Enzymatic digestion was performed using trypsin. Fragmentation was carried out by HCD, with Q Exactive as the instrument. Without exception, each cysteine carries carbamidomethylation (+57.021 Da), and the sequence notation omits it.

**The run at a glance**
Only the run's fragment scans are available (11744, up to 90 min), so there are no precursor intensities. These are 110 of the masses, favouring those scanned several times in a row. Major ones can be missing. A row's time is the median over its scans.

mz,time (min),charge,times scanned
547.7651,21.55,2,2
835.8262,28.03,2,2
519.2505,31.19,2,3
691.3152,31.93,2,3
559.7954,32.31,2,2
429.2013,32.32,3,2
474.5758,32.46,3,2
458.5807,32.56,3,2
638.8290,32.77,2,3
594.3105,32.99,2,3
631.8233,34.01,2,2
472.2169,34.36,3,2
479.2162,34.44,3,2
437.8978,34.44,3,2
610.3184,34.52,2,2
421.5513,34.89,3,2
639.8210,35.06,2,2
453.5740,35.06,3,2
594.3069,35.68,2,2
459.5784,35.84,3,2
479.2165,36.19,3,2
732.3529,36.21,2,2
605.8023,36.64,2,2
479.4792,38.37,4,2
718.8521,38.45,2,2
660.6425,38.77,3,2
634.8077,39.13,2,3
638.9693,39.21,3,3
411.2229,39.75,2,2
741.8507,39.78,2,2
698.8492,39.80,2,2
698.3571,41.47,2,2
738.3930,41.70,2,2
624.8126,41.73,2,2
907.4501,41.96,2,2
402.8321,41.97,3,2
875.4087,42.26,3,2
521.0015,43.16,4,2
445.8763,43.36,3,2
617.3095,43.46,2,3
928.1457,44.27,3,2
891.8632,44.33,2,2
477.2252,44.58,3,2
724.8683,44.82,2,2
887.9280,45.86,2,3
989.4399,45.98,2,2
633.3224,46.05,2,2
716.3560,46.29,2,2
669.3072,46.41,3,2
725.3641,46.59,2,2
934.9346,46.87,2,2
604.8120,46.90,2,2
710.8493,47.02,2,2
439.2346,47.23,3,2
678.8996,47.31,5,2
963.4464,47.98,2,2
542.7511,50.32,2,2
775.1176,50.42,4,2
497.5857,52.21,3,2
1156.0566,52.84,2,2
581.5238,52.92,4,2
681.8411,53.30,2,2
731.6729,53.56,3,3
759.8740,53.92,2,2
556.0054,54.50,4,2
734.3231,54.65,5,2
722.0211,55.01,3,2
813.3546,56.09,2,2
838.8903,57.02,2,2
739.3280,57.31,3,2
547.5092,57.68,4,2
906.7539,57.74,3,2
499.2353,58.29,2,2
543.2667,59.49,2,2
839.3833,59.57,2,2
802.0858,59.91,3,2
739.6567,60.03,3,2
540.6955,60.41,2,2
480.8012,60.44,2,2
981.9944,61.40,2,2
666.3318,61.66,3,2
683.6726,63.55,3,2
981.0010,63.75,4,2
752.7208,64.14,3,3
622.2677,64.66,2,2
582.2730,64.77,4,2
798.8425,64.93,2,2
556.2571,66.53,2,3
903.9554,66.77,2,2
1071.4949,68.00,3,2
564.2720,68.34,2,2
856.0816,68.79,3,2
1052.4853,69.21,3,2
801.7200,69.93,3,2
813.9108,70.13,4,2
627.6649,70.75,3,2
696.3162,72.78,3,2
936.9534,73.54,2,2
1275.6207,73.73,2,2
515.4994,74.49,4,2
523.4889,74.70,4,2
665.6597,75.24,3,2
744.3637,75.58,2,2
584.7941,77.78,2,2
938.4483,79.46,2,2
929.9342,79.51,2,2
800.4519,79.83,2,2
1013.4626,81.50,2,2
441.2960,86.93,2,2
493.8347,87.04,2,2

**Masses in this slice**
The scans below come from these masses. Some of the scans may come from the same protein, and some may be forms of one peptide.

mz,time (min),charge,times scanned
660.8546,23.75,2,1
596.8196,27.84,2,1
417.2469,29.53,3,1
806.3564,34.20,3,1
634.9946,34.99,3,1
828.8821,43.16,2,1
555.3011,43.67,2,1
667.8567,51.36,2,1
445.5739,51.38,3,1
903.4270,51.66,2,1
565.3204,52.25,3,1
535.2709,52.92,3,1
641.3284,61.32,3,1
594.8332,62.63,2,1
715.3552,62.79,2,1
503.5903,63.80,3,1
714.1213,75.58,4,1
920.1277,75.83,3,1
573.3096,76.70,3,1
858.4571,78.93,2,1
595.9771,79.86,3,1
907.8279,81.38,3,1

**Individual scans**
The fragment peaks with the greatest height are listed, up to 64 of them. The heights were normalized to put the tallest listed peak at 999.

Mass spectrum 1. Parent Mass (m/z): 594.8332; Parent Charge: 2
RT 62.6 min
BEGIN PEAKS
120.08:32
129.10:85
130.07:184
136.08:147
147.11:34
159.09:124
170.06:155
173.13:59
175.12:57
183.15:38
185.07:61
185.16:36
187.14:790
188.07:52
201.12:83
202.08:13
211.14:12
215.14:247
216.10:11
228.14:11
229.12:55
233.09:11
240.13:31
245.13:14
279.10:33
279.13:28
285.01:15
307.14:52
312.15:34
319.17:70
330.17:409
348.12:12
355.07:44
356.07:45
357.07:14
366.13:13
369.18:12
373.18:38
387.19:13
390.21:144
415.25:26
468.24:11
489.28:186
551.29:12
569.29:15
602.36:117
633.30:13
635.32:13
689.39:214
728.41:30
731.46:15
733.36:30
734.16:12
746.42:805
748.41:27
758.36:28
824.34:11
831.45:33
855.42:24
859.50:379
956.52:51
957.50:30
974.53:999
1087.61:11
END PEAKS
Annotation:
y(1): 175.12
y(3): 319.17
y(4): 390.21
y(5): 489.28
y(6): 602.36
y(7): 689.39
y(8): 746.42
y(9): 859.50
y(10): 974.53
y(11): 1087.61
b(2): 215.14
b(3): 330.17
y(4)-NH3: 373.18
y(8)-H2O: 728.41
y(10)-H2O: 956.52
y(10)-NH3: 957.50
b(3)-H2O: 312.15
b(6)-H2O: 569.29
a(2): 187.14
internal SL-CO: 173.13
internal SL: 201.12
internal AGS: 216.10
internal VAG: 228.14
internal LD: 229.12
Best candidate: TLDLGSLVAGSR [very high]

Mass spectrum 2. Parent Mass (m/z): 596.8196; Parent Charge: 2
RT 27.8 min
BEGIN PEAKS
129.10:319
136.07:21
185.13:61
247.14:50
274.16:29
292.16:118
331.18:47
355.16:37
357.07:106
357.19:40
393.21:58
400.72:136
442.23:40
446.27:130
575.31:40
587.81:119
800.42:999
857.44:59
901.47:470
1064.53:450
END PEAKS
Annotation:
y(4): 446.27
y(5): 575.31
y(7): 800.42
y(7)(2+): 400.72
y(8): 901.47
y(9): 1064.53
b(2): 292.16
b(3): 393.21
y(8)-H2O(2+): 442.23
b(2)-H2O: 274.16
p-H2O(2+): 587.81
internal PQE: 355.16
imm(Y): 136.07
Best candidate: KYTPQEISAR [very high]

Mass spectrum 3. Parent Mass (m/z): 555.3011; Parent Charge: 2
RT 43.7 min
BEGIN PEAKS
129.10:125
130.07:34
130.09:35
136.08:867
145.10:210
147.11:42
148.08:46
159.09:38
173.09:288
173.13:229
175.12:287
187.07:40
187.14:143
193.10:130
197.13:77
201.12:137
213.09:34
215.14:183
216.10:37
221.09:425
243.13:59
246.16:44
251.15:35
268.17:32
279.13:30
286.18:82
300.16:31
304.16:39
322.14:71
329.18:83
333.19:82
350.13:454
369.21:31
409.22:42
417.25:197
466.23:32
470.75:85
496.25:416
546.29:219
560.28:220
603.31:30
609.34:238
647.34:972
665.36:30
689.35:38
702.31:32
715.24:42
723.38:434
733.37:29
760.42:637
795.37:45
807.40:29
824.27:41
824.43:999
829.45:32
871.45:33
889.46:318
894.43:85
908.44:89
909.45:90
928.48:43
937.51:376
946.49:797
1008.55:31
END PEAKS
Annotation:
y(1): 175.12
y(3): 409.22
y(4): 496.25
y(5): 609.34
y(6): 723.38
y(7): 824.43
y(8): 937.51
y(9): 1008.55
b(2): 173.09
b(3): 286.18
y(7)-NH3: 807.40
b(3)-H2O: 268.17
b(4)-H2O: 369.21
a(2): 145.10
p-H2O(2+): 546.29
internal IS-CO: 173.13
internal IT-CO: 187.14
internal IT-H2O: 197.13
internal IS: 201.12
internal IT: 215.14
internal TN: 216.10
internal SAY: 322.14
internal ITN: 329.18
imm(Y): 136.08
Best candidate: TAITNISAYR [very high]
Another precursor seems to contribute: YGEITELER (2+, m/z 555.28): b(2) 221.09, y(2) 304.16, b(3) 350.13, y(3) 417.25, y(5) 647.34, y(6) 760.42, y(7) 889.46, y(8) 946.49

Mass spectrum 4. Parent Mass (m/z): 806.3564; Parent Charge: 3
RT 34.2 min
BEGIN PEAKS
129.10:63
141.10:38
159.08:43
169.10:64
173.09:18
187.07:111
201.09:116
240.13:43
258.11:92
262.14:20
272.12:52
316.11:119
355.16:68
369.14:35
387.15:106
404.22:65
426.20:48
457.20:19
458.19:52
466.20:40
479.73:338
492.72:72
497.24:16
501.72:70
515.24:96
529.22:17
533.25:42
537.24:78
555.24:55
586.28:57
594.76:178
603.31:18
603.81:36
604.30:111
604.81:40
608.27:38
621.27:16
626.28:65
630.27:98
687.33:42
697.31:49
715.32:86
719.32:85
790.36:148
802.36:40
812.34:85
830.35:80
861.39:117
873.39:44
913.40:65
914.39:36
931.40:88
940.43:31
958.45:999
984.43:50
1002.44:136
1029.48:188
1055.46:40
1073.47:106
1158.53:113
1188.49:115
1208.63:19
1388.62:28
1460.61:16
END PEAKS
Annotation:
y(2): 262.14
y(4): 404.22
y(5): 533.25
y(6): 604.30
y(7): 719.32
y(8): 790.36
y(9): 861.39
y(10): 958.45
y(10)(2+): 479.73
y(11): 1029.48
y(12): 1158.53
b(2): 187.07
b(3): 316.11
b(4): 387.15
b(5): 515.24
b(6): 586.28
b(7): 715.32
b(8): 830.35
b(9): 931.40
b(9)(2+): 466.20
b(10): 1002.44
b(10)(2+): 501.72
b(11): 1073.47
b(11)(2+): 537.24
b(12): 1188.49
b(12)(2+): 594.76
b(13)(2+): 630.27
y(1)-H2O: 129.10
y(10)-H2O: 940.43
b(4)-H2O: 369.14
b(5)-H2O: 497.24
b(7)-H2O: 697.31
b(8)-H2O: 812.34
b(9)-H2O: 913.40
b(9)-H2O(2+): 457.20
b(10)-H2O: 984.43
b(10)-H2O(2+): 492.72
b(11)-H2O: 1055.46
b(13)-H2O(2+): 621.27
a(2): 159.08
a(7): 687.33
a(8): 802.36
internal AP-CO: 141.10
internal AP: 169.10
internal TA: 173.09
internal EA: 201.09
internal APA: 240.13
internal AAD: 258.11
internal AEA: 272.12
internal PAAD: 355.16
internal PAADA: 426.20
internal PAADAE: 555.24
Best candidate: ADEAKAEDTAADAEAPAADAEAADK [very high]

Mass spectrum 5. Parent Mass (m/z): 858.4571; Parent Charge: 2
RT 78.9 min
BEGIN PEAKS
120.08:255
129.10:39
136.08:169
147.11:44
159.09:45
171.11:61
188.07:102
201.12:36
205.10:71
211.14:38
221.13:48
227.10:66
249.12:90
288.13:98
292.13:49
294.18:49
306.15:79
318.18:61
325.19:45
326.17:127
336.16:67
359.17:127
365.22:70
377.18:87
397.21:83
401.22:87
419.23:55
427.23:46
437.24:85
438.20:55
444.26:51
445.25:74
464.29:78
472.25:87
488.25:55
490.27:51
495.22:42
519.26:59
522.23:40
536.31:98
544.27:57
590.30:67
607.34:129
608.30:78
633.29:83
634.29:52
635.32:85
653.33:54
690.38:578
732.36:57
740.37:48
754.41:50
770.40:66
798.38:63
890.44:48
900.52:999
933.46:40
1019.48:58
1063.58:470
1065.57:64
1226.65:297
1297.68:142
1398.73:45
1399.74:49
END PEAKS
Annotation:
y(1): 147.11
y(2): 294.18
y(3): 365.22
y(4): 464.29
y(6): 690.38
y(8): 900.52
y(9): 1063.58
y(10): 1226.65
y(11): 1297.68
y(12): 1398.73
b(2): 171.11
b(3): 318.18
b(4): 419.23
b(5): 490.27
b(6): 653.33
y(1)-H2O: 129.10
b(4)-H2O: 401.22
b(5)-H2O: 472.25
b(6)-H2O: 635.32
b(7)-H2O: 798.38
internal GF: 205.10
internal PL: 211.14
internal FT-CO: 221.13
internal PE: 227.10
internal FT: 249.12
internal GFT-H2O: 288.13
internal GFT: 306.15
internal PEV: 326.17
internal TAY: 336.16
internal GFTA: 377.18
internal PEVA: 397.21
internal PLPE: 437.24
internal AYYP: 495.22
internal PLPEV: 536.31
internal PEVAF: 544.27
internal PLPEVA: 607.34
imm(F): 120.08
imm(Y): 136.08
y(12) isotope: 1399.74
Best candidate: LGFTAYYPLPEVAFK [very high]

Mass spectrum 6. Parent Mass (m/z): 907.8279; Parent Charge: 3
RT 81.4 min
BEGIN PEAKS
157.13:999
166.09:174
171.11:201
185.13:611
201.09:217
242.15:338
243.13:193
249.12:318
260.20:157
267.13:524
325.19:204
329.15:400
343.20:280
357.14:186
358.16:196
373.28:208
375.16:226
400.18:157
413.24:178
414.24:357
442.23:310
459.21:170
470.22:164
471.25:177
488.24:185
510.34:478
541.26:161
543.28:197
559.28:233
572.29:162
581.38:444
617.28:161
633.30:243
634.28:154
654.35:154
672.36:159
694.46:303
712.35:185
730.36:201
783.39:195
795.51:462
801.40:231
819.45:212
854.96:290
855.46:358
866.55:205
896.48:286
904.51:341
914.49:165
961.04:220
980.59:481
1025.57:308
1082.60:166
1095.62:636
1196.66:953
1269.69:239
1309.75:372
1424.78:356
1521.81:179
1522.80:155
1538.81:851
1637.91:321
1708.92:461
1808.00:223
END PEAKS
Annotation:
y(2): 260.20
y(3): 373.28
y(4): 510.34
y(5): 581.38
y(6): 694.46
y(7): 795.51
y(8): 866.55
y(9): 980.59
y(10): 1095.62
y(11): 1196.66
y(12): 1309.75
y(13): 1424.78
y(14): 1538.81
y(15): 1637.91
y(15)(2+): 819.45
y(16): 1708.92
y(16)(2+): 854.96
y(17): 1808.00
y(17)(2+): 904.51
y(18)(2+): 961.04
y(19)(2+): 1025.57
b(2): 185.13
b(3): 242.15
b(4): 343.20
b(6): 559.28
b(7): 672.36
b(8): 801.40
b(9): 914.49
y(14)-NH3: 1521.81
b(4)-H2O: 325.19
b(6)-H2O: 541.26
b(7)-H2O: 654.35
b(8)-H2O: 783.39
b(9)-H2O: 896.48
a(2): 157.13
internal LG: 171.11
internal IE: 243.13
internal VND: 329.15
internal DIE: 358.16
internal VNDL: 442.23
internal TDIE: 459.21
internal DIEI: 471.25
y(16)(2+) isotope: 855.46
Best candidate: ALGTTDIEIVAVNDLTDNATLAHLLK [very high]

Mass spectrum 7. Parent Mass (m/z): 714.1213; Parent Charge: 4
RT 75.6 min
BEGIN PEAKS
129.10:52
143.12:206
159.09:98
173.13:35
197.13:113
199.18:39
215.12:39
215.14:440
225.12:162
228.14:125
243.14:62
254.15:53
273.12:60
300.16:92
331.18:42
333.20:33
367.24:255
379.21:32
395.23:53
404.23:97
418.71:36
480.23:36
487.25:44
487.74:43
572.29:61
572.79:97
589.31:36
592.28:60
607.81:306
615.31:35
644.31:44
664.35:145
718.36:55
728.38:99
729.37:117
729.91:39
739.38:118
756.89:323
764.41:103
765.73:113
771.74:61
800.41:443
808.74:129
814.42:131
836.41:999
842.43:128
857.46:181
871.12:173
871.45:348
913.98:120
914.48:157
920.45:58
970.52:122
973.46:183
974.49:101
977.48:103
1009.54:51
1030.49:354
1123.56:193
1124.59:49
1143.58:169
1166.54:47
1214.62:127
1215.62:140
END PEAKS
Annotation:
y(4): 404.23
y(6): 592.28
y(8): 836.41
y(8)(2+): 418.71
y(9): 973.46
y(10): 1030.49
y(11): 1143.58
y(11)(2+): 572.29
y(12): 1214.62
y(12)(2+): 607.81
y(13)(2+): 664.35
y(16)(2+): 756.89
y(17)(2+): 800.41
y(19)(2+): 913.98
y(20)(2+): 970.52
y(24)(3+): 814.42
y(26)(3+): 871.12
b(2): 243.14
b(3): 300.16
b(14)(2+): 728.38
b(20)(2+): 1009.54
b(2)-H2O: 225.12
b(4)-H2O: 395.23
b(10)-H2O: 1123.56
a(2): 215.14
internal LN: 228.14
internal SGGA: 273.12
internal ALGH: 379.21
y(26)(3+) isotope: 871.45
y(19)(2+) isotope: 914.48
y(12) isotope: 1215.62
Best candidate: ELGIEEDKLNISGGAIALGHPFGMTGAR [very high]

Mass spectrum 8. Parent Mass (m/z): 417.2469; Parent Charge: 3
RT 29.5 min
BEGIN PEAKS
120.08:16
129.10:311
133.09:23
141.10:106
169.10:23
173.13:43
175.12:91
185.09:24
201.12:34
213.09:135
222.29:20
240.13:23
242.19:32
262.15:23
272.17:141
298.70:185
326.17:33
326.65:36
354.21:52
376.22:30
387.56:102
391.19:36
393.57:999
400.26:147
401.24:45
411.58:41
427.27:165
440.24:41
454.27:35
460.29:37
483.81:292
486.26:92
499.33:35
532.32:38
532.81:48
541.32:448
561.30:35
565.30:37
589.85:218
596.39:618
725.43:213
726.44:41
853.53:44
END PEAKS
Annotation:
y(1): 175.12
y(2): 272.17
y(3): 400.26
y(4): 499.33
y(5): 596.39
y(5)(2+): 298.70
y(6): 725.43
y(7): 853.53
y(7)(2+): 427.27
y(8)(2+): 483.81
y(9)(2+): 541.32
y(10)(2+): 589.85
y(10)(3+): 393.57
b(2): 169.10
y(6)-H2O(2+): 354.21
y(9)-H2O(2+): 532.32
y(9)-NH3(2+): 532.81
a(2): 141.10
p-NH3(3+): 411.58
internal PD-CO: 185.09
internal PD: 213.09
internal LK: 242.19
internal PDL: 326.17
internal PDLK: 454.27
internal DLKE: 486.26
Best candidate: APDLKEPVKPR [very high]

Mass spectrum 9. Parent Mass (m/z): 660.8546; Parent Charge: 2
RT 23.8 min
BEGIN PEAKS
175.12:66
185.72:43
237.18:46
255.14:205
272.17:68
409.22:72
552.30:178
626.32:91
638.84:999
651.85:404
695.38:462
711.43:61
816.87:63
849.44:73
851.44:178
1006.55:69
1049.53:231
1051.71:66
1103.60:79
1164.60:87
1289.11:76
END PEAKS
Annotation:
y(1): 175.12
y(2): 272.17
y(6): 695.38
b(6): 626.32
b(8): 851.44
b(10): 1049.53
y(2)-NH3: 255.14
y(9)-NH3: 1006.55
y(10)-NH3: 1103.60
y(10)-NH3(2+): 552.30
p-H2O(2+): 651.85
Best candidate: (ac)-SAPTARPQPTPR [high]

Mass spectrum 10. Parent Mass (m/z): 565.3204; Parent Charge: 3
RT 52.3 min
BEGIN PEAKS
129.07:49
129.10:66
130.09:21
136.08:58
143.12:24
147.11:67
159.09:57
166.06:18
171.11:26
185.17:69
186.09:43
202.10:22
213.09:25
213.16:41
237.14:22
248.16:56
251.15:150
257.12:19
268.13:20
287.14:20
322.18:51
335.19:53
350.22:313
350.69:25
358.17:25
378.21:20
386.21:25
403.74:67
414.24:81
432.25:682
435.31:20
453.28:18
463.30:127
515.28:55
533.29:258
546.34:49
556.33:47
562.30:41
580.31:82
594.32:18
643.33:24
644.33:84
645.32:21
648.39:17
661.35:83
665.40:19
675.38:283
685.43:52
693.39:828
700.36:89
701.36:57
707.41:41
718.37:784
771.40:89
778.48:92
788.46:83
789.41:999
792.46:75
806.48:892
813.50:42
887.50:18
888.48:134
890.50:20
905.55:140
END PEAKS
Annotation:
y(1): 147.11
y(2): 248.16
y(3): 335.19
y(4): 432.25
y(5): 533.29
y(6): 661.35
y(7): 718.37
y(8): 789.41
y(9): 888.48
b(2): 251.15
b(3): 350.22
b(4): 463.30
b(6): 693.39
b(7): 806.48
b(7)(2+): 403.74
b(8): 905.55
b(8)(2+): 453.28
y(1)-H2O: 129.10
y(1)-NH3: 130.09
y(4)-H2O: 414.24
y(5)-H2O: 515.28
y(6)-H2O(2+): 322.18
y(7)-H2O: 700.36
y(7)-H2O(2+): 350.69
y(8)-H2O: 771.40
y(8)-H2O(2+): 386.21
b(5)-H2O: 546.34
b(6)-H2O: 675.38
b(7)-H2O: 788.46
a(4): 435.31
a(6): 665.40
a(7): 778.48
internal AG: 129.07
internal VA-CO: 143.12
internal VA: 171.11
internal VI-CO: 185.17
internal GQ: 186.09
internal VI: 213.16
internal HV: 237.14
internal AGQ: 257.12
internal GQT: 287.14
internal AGQT: 358.17
Best candidate: IHVITELVAGQTPSTK [very high]

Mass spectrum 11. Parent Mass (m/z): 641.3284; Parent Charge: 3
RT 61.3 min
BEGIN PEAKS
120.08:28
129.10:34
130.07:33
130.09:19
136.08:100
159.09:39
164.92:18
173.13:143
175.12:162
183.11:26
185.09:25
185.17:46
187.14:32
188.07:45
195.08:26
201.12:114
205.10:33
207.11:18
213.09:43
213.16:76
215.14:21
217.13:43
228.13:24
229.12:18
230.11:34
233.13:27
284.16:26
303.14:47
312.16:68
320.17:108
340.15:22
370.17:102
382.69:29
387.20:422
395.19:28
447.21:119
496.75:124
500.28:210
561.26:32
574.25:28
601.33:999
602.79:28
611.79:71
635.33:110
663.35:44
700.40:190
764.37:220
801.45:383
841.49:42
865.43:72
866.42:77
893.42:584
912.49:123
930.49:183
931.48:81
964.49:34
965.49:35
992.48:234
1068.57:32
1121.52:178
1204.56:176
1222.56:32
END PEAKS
Annotation:
y(1): 175.12
y(3): 387.20
y(4): 500.28
y(5): 601.33
y(6): 700.40
y(7): 801.45
y(8): 930.49
b(2): 320.17
b(5): 635.33
b(6): 764.37
b(6)(2+): 382.69
b(7): 893.42
b(7)(2+): 447.21
b(8): 992.48
b(8)(2+): 496.75
b(9): 1121.52
b(9)(2+): 561.26
b(10)(2+): 611.79
y(3)-NH3: 370.17
y(8)-H2O: 912.49
b(2)-NH3: 303.14
b(10)-H2O: 1204.56
b(10)-H2O(2+): 602.79
b(15)-H2O(2+): 865.43
a(8): 964.49
internal TV-CO: 173.13
internal TV-H2O: 183.11
internal PD-CO: 185.09
internal TL-CO: 187.14
internal TV: 201.12
internal PD: 213.09
internal TL: 215.14
internal EV: 229.12
internal PFAEE: 574.25
imm(F): 120.08
imm(Y): 136.08
a(8) isotope: 965.49
Best candidate: YRPFAEEVETVTLPDR [very high]

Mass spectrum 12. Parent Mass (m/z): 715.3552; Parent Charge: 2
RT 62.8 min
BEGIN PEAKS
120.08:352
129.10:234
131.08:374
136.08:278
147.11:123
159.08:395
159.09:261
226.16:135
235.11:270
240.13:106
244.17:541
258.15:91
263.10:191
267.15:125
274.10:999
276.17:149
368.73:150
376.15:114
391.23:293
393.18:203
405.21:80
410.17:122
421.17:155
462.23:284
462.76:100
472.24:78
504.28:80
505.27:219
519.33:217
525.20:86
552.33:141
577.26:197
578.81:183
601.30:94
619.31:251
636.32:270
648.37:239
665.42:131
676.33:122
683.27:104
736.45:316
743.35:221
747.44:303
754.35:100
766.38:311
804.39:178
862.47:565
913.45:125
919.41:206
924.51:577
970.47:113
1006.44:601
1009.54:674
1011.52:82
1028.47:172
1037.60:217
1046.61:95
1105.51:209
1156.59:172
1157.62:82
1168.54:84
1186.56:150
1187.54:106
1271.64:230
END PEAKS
Annotation:
y(1): 147.11
y(2): 244.17
y(3): 391.23
y(4): 519.33
y(5): 648.37
y(6): 747.44
y(7): 862.47
y(8): 1009.54
y(8)(2+): 505.27
y(9): 1156.59
y(9)(2+): 578.81
y(10): 1271.64
y(10)(2+): 636.32
b(2): 159.08
b(3): 274.10
b(4): 421.17
b(6): 683.27
b(10): 1186.56
y(1)-H2O: 129.10
y(2)-H2O: 226.16
b(10)-H2O: 1168.54
a(2): 131.08
a(4): 393.18
internal DF-CO: 235.11
internal EK-H2O: 240.13
internal EK: 258.15
internal DF: 263.10
internal EKF: 405.21
internal DFF: 410.17
internal DVEK: 472.24
internal VEKF: 504.28
internal DFFD: 525.20
imm(F): 120.08
Best candidate: SADFFDVEKFPK [very high]

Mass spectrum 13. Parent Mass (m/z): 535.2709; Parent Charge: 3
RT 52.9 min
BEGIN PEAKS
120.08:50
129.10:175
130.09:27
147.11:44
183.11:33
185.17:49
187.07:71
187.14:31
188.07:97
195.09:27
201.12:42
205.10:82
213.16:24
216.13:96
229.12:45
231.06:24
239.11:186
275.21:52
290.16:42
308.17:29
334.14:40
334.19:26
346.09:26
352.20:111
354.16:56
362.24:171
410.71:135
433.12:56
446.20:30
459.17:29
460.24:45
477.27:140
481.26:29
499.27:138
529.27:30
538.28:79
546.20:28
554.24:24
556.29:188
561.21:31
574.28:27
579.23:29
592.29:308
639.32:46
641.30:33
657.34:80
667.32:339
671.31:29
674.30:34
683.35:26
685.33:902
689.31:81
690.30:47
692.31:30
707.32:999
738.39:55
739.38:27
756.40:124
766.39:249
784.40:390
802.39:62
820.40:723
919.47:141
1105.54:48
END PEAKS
Annotation:
y(1): 147.11
y(2): 275.21
y(3): 362.24
y(4): 477.27
y(5): 592.29
y(6): 707.32
y(6)(2+): 354.16
y(7): 820.40
y(7)(2+): 410.71
y(8): 919.47
y(8)(2+): 460.24
y(10): 1105.54
y(12)(2+): 683.35
b(2): 239.11
b(3): 352.20
b(4): 499.27
b(5): 556.29
b(6): 685.33
b(7): 784.40
y(1)-H2O: 129.10
y(1)-NH3: 130.09
y(5)-H2O: 574.28
y(6)-H2O: 689.31
y(7)-H2O: 802.39
b(3)-H2O: 334.19
b(4)-H2O: 481.26
b(5)-H2O: 538.28
b(6)-H2O: 667.32
b(7)-H2O: 766.39
a(6): 657.34
a(7): 756.40
p-H2O(3+): 529.27
internal VL-CO: 185.17
internal GE: 187.07
internal EV-CO: 201.12
internal FG: 205.10
internal VL: 213.16
internal SK: 216.13
internal EV: 229.12
internal DD: 231.06
internal FGE: 334.14
internal DDD: 346.09
internal DDDS: 433.12
internal LDDD: 459.17
imm(F): 120.08
Best candidate: HTIFGEVLDDDSKK [very high]

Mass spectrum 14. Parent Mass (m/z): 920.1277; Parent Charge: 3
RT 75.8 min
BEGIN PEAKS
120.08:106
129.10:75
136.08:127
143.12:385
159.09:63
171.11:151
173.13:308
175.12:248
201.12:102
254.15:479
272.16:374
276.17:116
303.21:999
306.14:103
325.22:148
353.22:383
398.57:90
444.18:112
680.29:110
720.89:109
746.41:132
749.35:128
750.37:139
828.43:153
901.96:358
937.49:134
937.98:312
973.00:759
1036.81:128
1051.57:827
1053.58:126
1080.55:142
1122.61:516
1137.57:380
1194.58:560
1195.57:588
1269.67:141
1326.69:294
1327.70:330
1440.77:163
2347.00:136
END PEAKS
Annotation:
y(1): 175.12
y(2): 303.21
y(7): 746.41
y(10): 1051.57
y(11): 1122.61
y(12): 1269.67
y(13): 1326.69
y(16)(2+): 828.43
y(17)(2+): 901.96
y(18)(2+): 937.49
y(19)(2+): 973.00
y(23)(2+): 1194.58
b(2): 171.11
b(3): 272.16
b(3)-H2O: 254.15
b(4)-H2O: 353.22
a(2): 143.12
internal TV-CO: 173.13
internal TV: 201.12
internal AFS: 306.14
internal VDDN: 444.18
imm(F): 120.08
y(13) isotope: 1327.70
Best candidate: GLTVDDNVAAFSELGFAPHAAGLSDKR [very high]

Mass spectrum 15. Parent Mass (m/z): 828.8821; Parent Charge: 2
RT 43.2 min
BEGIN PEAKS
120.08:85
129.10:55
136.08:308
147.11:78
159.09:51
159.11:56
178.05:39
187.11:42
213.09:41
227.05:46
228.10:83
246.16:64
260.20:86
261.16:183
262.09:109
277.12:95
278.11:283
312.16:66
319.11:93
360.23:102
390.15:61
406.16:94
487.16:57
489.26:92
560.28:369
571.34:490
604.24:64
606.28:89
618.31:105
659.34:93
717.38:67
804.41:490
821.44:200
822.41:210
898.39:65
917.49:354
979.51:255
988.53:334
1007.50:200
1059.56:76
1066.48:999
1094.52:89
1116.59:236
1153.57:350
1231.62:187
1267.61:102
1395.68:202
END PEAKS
Annotation:
y(1): 147.11
y(2): 261.16
y(3): 360.23
y(4): 489.26
y(5): 618.31
y(6): 717.38
y(7): 804.41
y(8): 917.49
y(9): 988.53
y(10): 1059.56
y(11): 1116.59
y(12): 1231.62
b(3): 278.11
y(1)-H2O: 129.10
imm(Y): 136.08
Best candidate: GGYM(ox)DGAALSVEEVNK with an M+1 precursor [very high]

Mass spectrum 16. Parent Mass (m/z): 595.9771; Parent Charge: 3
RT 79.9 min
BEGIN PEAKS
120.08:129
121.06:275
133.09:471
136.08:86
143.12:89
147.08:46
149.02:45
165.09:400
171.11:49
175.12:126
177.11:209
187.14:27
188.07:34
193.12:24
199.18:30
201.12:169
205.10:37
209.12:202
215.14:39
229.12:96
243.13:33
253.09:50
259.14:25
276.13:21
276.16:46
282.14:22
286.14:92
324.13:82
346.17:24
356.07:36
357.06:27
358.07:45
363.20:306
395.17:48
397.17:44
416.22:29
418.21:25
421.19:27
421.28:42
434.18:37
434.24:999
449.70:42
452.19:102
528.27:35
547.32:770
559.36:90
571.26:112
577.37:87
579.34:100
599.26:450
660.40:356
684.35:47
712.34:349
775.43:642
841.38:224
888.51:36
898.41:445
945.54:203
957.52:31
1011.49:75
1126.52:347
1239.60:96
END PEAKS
Annotation:
y(1): 175.12
y(2): 276.16
y(3): 363.20
y(4): 434.24
y(5): 547.32
y(6): 660.40
y(7): 775.43
y(8): 888.51
y(9): 945.54
b(2): 253.09
b(3): 324.13
b(4): 395.17
b(5): 452.19
b(6): 599.26
b(7): 712.34
b(8): 841.38
b(8)(2+): 421.19
b(9): 898.41
b(9)(2+): 449.70
b(10): 1011.49
b(11): 1126.52
b(12): 1239.60
y(2)-NH3: 259.14
y(3)-NH3: 346.17
y(4)-H2O: 416.22
b(5)-H2O: 434.18
a(6): 571.26
a(7): 684.35
internal GL-CO: 143.12
internal GL: 171.11
internal LD-CO: 201.12
internal GF: 205.10
internal LE-CO: 215.14
internal LD: 229.12
internal LE: 243.13
internal AGF: 276.13
internal GLD: 286.14
imm(F): 120.08
Best candidate: DHAAGFLEGLDLLASTR [very high]

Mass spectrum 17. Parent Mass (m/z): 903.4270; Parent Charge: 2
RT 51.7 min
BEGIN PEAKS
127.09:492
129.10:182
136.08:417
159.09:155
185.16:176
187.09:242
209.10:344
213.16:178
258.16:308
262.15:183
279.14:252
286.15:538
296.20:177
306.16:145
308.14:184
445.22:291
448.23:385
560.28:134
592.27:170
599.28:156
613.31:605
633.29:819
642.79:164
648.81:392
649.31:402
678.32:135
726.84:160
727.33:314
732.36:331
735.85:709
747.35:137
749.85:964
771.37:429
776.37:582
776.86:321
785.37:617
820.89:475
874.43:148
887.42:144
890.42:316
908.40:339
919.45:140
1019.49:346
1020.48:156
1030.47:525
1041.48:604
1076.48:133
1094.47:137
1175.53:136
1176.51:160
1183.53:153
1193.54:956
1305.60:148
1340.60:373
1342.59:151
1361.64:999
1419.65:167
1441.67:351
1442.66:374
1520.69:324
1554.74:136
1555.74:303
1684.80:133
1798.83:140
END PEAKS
Annotation:
y(4): 445.22
y(6): 613.31
y(7): 776.37
y(9): 1041.48
y(11): 1305.60
y(12): 1419.65
y(13): 1520.69
b(2): 286.15
b(8): 1030.47
b(9): 1193.54
b(11): 1361.64
b(12)(2+): 749.85
b(13)(2+): 785.37
b(14)(2+): 820.89
y(8)-NH3: 887.42
b(6)-H2O: 747.35
b(9)-H2O: 1175.53
b(9)-NH3: 1176.51
b(13)-NH3(2+): 776.86
a(2): 258.16
internal AH: 209.10
internal PAH: 306.16
internal PAHAA: 448.23
imm(Y): 136.08
imm(W): 159.09
Best candidate: VWTNTYHQYPAHAAF [very high]

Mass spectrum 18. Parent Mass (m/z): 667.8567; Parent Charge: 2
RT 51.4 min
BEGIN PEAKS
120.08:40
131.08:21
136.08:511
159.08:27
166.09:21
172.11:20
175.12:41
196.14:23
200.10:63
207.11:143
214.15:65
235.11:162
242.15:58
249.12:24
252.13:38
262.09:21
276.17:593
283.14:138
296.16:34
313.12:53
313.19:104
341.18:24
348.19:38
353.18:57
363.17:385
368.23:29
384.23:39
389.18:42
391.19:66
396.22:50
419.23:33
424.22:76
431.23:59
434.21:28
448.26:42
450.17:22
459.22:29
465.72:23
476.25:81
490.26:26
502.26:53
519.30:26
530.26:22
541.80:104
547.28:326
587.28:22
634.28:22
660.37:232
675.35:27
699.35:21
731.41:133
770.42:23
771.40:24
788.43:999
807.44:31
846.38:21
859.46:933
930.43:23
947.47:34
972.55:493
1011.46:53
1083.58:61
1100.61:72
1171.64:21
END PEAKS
Annotation:
y(1): 175.12
y(2): 276.17
y(3): 391.19
y(4): 490.26
y(6): 660.37
y(7): 731.41
y(9): 859.46
y(10): 972.55
y(11): 1100.61
y(12): 1171.64
b(2): 235.11
b(3): 363.17
b(4): 476.25
b(5): 547.28
b(7): 675.35
b(8): 788.43
y(11)-NH3: 1083.58
y(11)-H2O(2+): 541.80
b(4)-NH3: 459.22
b(5)-NH3: 530.26
b(6)-NH3: 587.28
b(8)-H2O: 770.42
b(8)-NH3: 771.40
a(2): 207.11
a(4): 448.26
a(5): 519.30
internal AQ-CO: 172.11
internal AQ: 200.10
internal QL-CO: 214.15
internal QL: 242.15
internal AQL: 313.19
internal AQLA: 384.23
imm(Y): 136.08
Best candidate: YAQLAGALGVDTR [very high]

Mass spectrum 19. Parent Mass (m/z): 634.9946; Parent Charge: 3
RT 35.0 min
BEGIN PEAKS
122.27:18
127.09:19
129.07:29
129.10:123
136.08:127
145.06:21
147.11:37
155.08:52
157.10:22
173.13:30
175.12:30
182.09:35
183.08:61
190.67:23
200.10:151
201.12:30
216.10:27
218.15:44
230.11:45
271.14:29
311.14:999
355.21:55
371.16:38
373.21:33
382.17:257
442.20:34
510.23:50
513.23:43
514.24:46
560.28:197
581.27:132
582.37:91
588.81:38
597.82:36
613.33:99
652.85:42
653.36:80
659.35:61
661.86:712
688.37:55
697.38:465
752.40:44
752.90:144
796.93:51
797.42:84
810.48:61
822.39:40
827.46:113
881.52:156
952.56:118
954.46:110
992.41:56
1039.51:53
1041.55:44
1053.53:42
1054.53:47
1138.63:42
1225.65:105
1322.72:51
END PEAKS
Annotation:
y(1): 147.11
y(2): 218.15
y(3): 355.21
y(5): 582.37
y(7): 810.48
y(8): 881.52
y(9): 952.56
y(11): 1138.63
y(12): 1225.65
y(12)(2+): 613.33
y(13): 1322.72
y(13)(2+): 661.86
y(14)(2+): 697.38
y(16)(2+): 796.93
b(2): 183.08
b(3): 311.14
b(4): 382.17
b(5): 510.23
b(6): 581.27
y(1)-H2O: 129.10
y(2)-NH3: 201.12
y(13)-H2O(2+): 652.85
y(14)-H2O(2+): 688.37
y(15)-H2O(2+): 752.40
y(15)-NH3(2+): 752.90
a(2): 155.08
internal SG: 145.06
internal AQ: 200.10
internal AQA: 271.14
internal PSGE: 371.16
internal PSGEA: 442.20
internal PSGEAA: 513.23
Best candidate: (pyro)-QAQAQAPSGEAAIDKVHAK [very high]

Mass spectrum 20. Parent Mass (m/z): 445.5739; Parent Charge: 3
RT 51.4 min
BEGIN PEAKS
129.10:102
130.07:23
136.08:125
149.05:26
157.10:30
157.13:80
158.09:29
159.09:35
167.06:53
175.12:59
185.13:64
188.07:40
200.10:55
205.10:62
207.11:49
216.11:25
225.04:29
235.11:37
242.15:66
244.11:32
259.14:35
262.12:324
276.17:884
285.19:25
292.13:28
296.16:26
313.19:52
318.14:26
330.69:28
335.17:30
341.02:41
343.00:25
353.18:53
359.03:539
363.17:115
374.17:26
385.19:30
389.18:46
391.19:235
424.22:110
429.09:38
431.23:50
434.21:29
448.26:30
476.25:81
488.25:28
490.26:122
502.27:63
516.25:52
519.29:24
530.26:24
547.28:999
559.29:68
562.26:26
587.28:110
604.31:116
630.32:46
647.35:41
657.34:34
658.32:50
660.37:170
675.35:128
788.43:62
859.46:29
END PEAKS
The same neutral mass as scan 18, at another charge and at about the same time. Recurring here: scan 18's b(7), b(8), y(1), y(2), y(3), y(4), y(6) and y(9).
Annotation:
y(1): 175.12
y(2): 276.17
y(3): 391.19
y(4): 490.26
y(6): 660.37
y(6)(2+): 330.69
y(9): 859.46
b(2): 235.11
b(3): 363.17
b(4): 476.25
b(5): 547.28
b(6): 604.31
b(7): 675.35
b(8): 788.43
y(1)-NH3: 158.09
y(2)-NH3: 259.14
y(3)-NH3: 374.17
b(5)-NH3: 530.26
b(6)-NH3: 587.28
b(7)-H2O: 657.34
b(7)-NH3: 658.32
a(2): 207.11
a(3): 335.17
a(4): 448.26
a(5): 519.29
a(7): 647.35
internal GV-CO: 129.10
internal GV: 157.10
internal LA-CO: 157.13
internal LA: 185.13
internal AQ: 200.10
internal QL: 242.15
internal AQL: 313.19
imm(Y): 136.08
Best candidate: YAQLAGALGVDTR [very high]

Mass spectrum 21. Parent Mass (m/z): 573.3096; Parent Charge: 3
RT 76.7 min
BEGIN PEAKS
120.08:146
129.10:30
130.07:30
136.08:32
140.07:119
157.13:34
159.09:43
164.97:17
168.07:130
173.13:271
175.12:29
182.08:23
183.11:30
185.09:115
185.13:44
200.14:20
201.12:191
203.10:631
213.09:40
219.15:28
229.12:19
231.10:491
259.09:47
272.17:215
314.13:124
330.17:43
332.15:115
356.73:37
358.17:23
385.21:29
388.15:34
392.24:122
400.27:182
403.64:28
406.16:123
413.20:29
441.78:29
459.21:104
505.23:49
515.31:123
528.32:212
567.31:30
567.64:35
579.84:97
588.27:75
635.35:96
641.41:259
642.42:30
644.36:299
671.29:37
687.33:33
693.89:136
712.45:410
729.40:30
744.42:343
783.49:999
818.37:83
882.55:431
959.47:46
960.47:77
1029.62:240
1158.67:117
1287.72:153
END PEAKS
Annotation:
y(1): 175.12
y(2): 272.17
y(3): 400.27
y(4): 528.32
y(5): 641.41
y(6): 712.45
y(6)(2+): 356.73
y(7): 783.49
y(7)(2+): 392.24
y(8): 882.55
y(8)(2+): 441.78
y(9): 1029.62
y(9)(2+): 515.31
y(10): 1158.67
y(10)(2+): 579.84
y(11)(2+): 644.36
y(12)(2+): 693.89
y(13)(2+): 744.42
b(2): 231.10
b(3): 332.15
y(11)-H2O(2+): 635.35
b(2)-H2O: 213.09
b(3)-H2O: 314.13
b(4)-H2O: 413.20
b(6)-H2O: 671.29
a(2): 203.10
p-H2O(3+): 567.31
p-NH3(3+): 567.64
internal AL-CO: 157.13
internal TV-CO: 173.13
internal TV-H2O: 183.11
internal AL: 185.13
internal TV: 201.12
internal VE: 229.12
internal EE: 259.09
internal ETV: 330.17
internal EEF-H2O: 388.15
internal EEF: 406.16
internal VEEF: 505.23
imm(F): 120.08
Best candidate: TETVEEFVAALQKPR [very high]

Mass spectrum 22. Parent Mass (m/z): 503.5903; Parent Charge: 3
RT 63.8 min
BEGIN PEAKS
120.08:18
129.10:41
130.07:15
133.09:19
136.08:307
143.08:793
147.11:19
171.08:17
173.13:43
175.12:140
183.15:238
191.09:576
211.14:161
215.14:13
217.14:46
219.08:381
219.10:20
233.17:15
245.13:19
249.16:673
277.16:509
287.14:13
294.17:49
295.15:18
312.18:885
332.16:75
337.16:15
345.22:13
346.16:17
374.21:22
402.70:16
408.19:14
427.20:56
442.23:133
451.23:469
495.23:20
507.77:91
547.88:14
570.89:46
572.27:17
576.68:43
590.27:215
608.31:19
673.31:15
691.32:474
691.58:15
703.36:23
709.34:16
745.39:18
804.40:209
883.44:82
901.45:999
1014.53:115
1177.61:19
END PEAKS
Annotation:
y(1): 175.12
y(2): 312.18
y(3): 427.20
y(4): 590.27
y(5): 691.32
y(5)(2+): 346.16
y(6): 804.40
y(6)(2+): 402.70
y(7): 901.45
y(7)(2+): 451.23
y(8): 1014.53
y(8)(2+): 507.77
y(9): 1177.61
b(2): 219.08
b(3): 332.16
b(4): 495.23
b(5): 608.31
y(2)-H2O: 294.17
y(2)-NH3: 295.15
y(5)-H2O: 673.31
y(5)-H2O(2+): 337.16
y(7)-H2O: 883.44
y(7)-H2O(2+): 442.23
a(2): 191.09
internal LP-CO: 183.15
internal LP: 211.14
internal LT: 215.14
internal MI-CO: 217.14
internal MI: 245.13
internal IY-CO: 249.16
internal IY: 277.16
internal YLP: 374.21
internal MIY: 408.19
imm(Y): 136.08
Best candidate: SMIYLPLTYDHR [very high]

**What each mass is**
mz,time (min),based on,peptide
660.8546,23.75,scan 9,(ac)-SAPTARPQPTPR
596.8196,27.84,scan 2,KYTPQEISAR
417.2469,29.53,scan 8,APDLKEPVKPR
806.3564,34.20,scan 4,ADEAKAEDTAADAEAPAADAEAADK
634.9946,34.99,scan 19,(pyro)-QAQAQAPSGEAAIDKVHAK
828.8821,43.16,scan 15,GGYM(ox)DGAALSVEEVNK with an M+1 precursor
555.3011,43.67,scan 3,TAITNISAYR
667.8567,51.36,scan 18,YAQLAGALGVDTR
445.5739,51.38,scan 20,YAQLAGALGVDTR
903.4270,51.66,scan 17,VWTNTYHQYPAHAAF
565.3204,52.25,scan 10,IHVITELVAGQTPSTK
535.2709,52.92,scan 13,HTIFGEVLDDDSKK
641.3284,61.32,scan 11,YRPFAEEVETVTLPDR
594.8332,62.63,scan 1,TLDLGSLVAGSR
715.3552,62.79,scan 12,SADFFDVEKFPK
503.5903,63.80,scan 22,SMIYLPLTYDHR
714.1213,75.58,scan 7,ELGIEEDKLNISGGAIALGHPFGMTGAR
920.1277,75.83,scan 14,GLTVDDNVAAFSELGFAPHAAGLSDKR
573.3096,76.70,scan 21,TETVEEFVAALQKPR
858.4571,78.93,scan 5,LGFTAYYPLPEVAFK
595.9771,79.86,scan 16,DHAAGFLEGLDLLASTR
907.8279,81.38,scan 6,ALGTTDIEIVAVNDLTDNATLAHLLK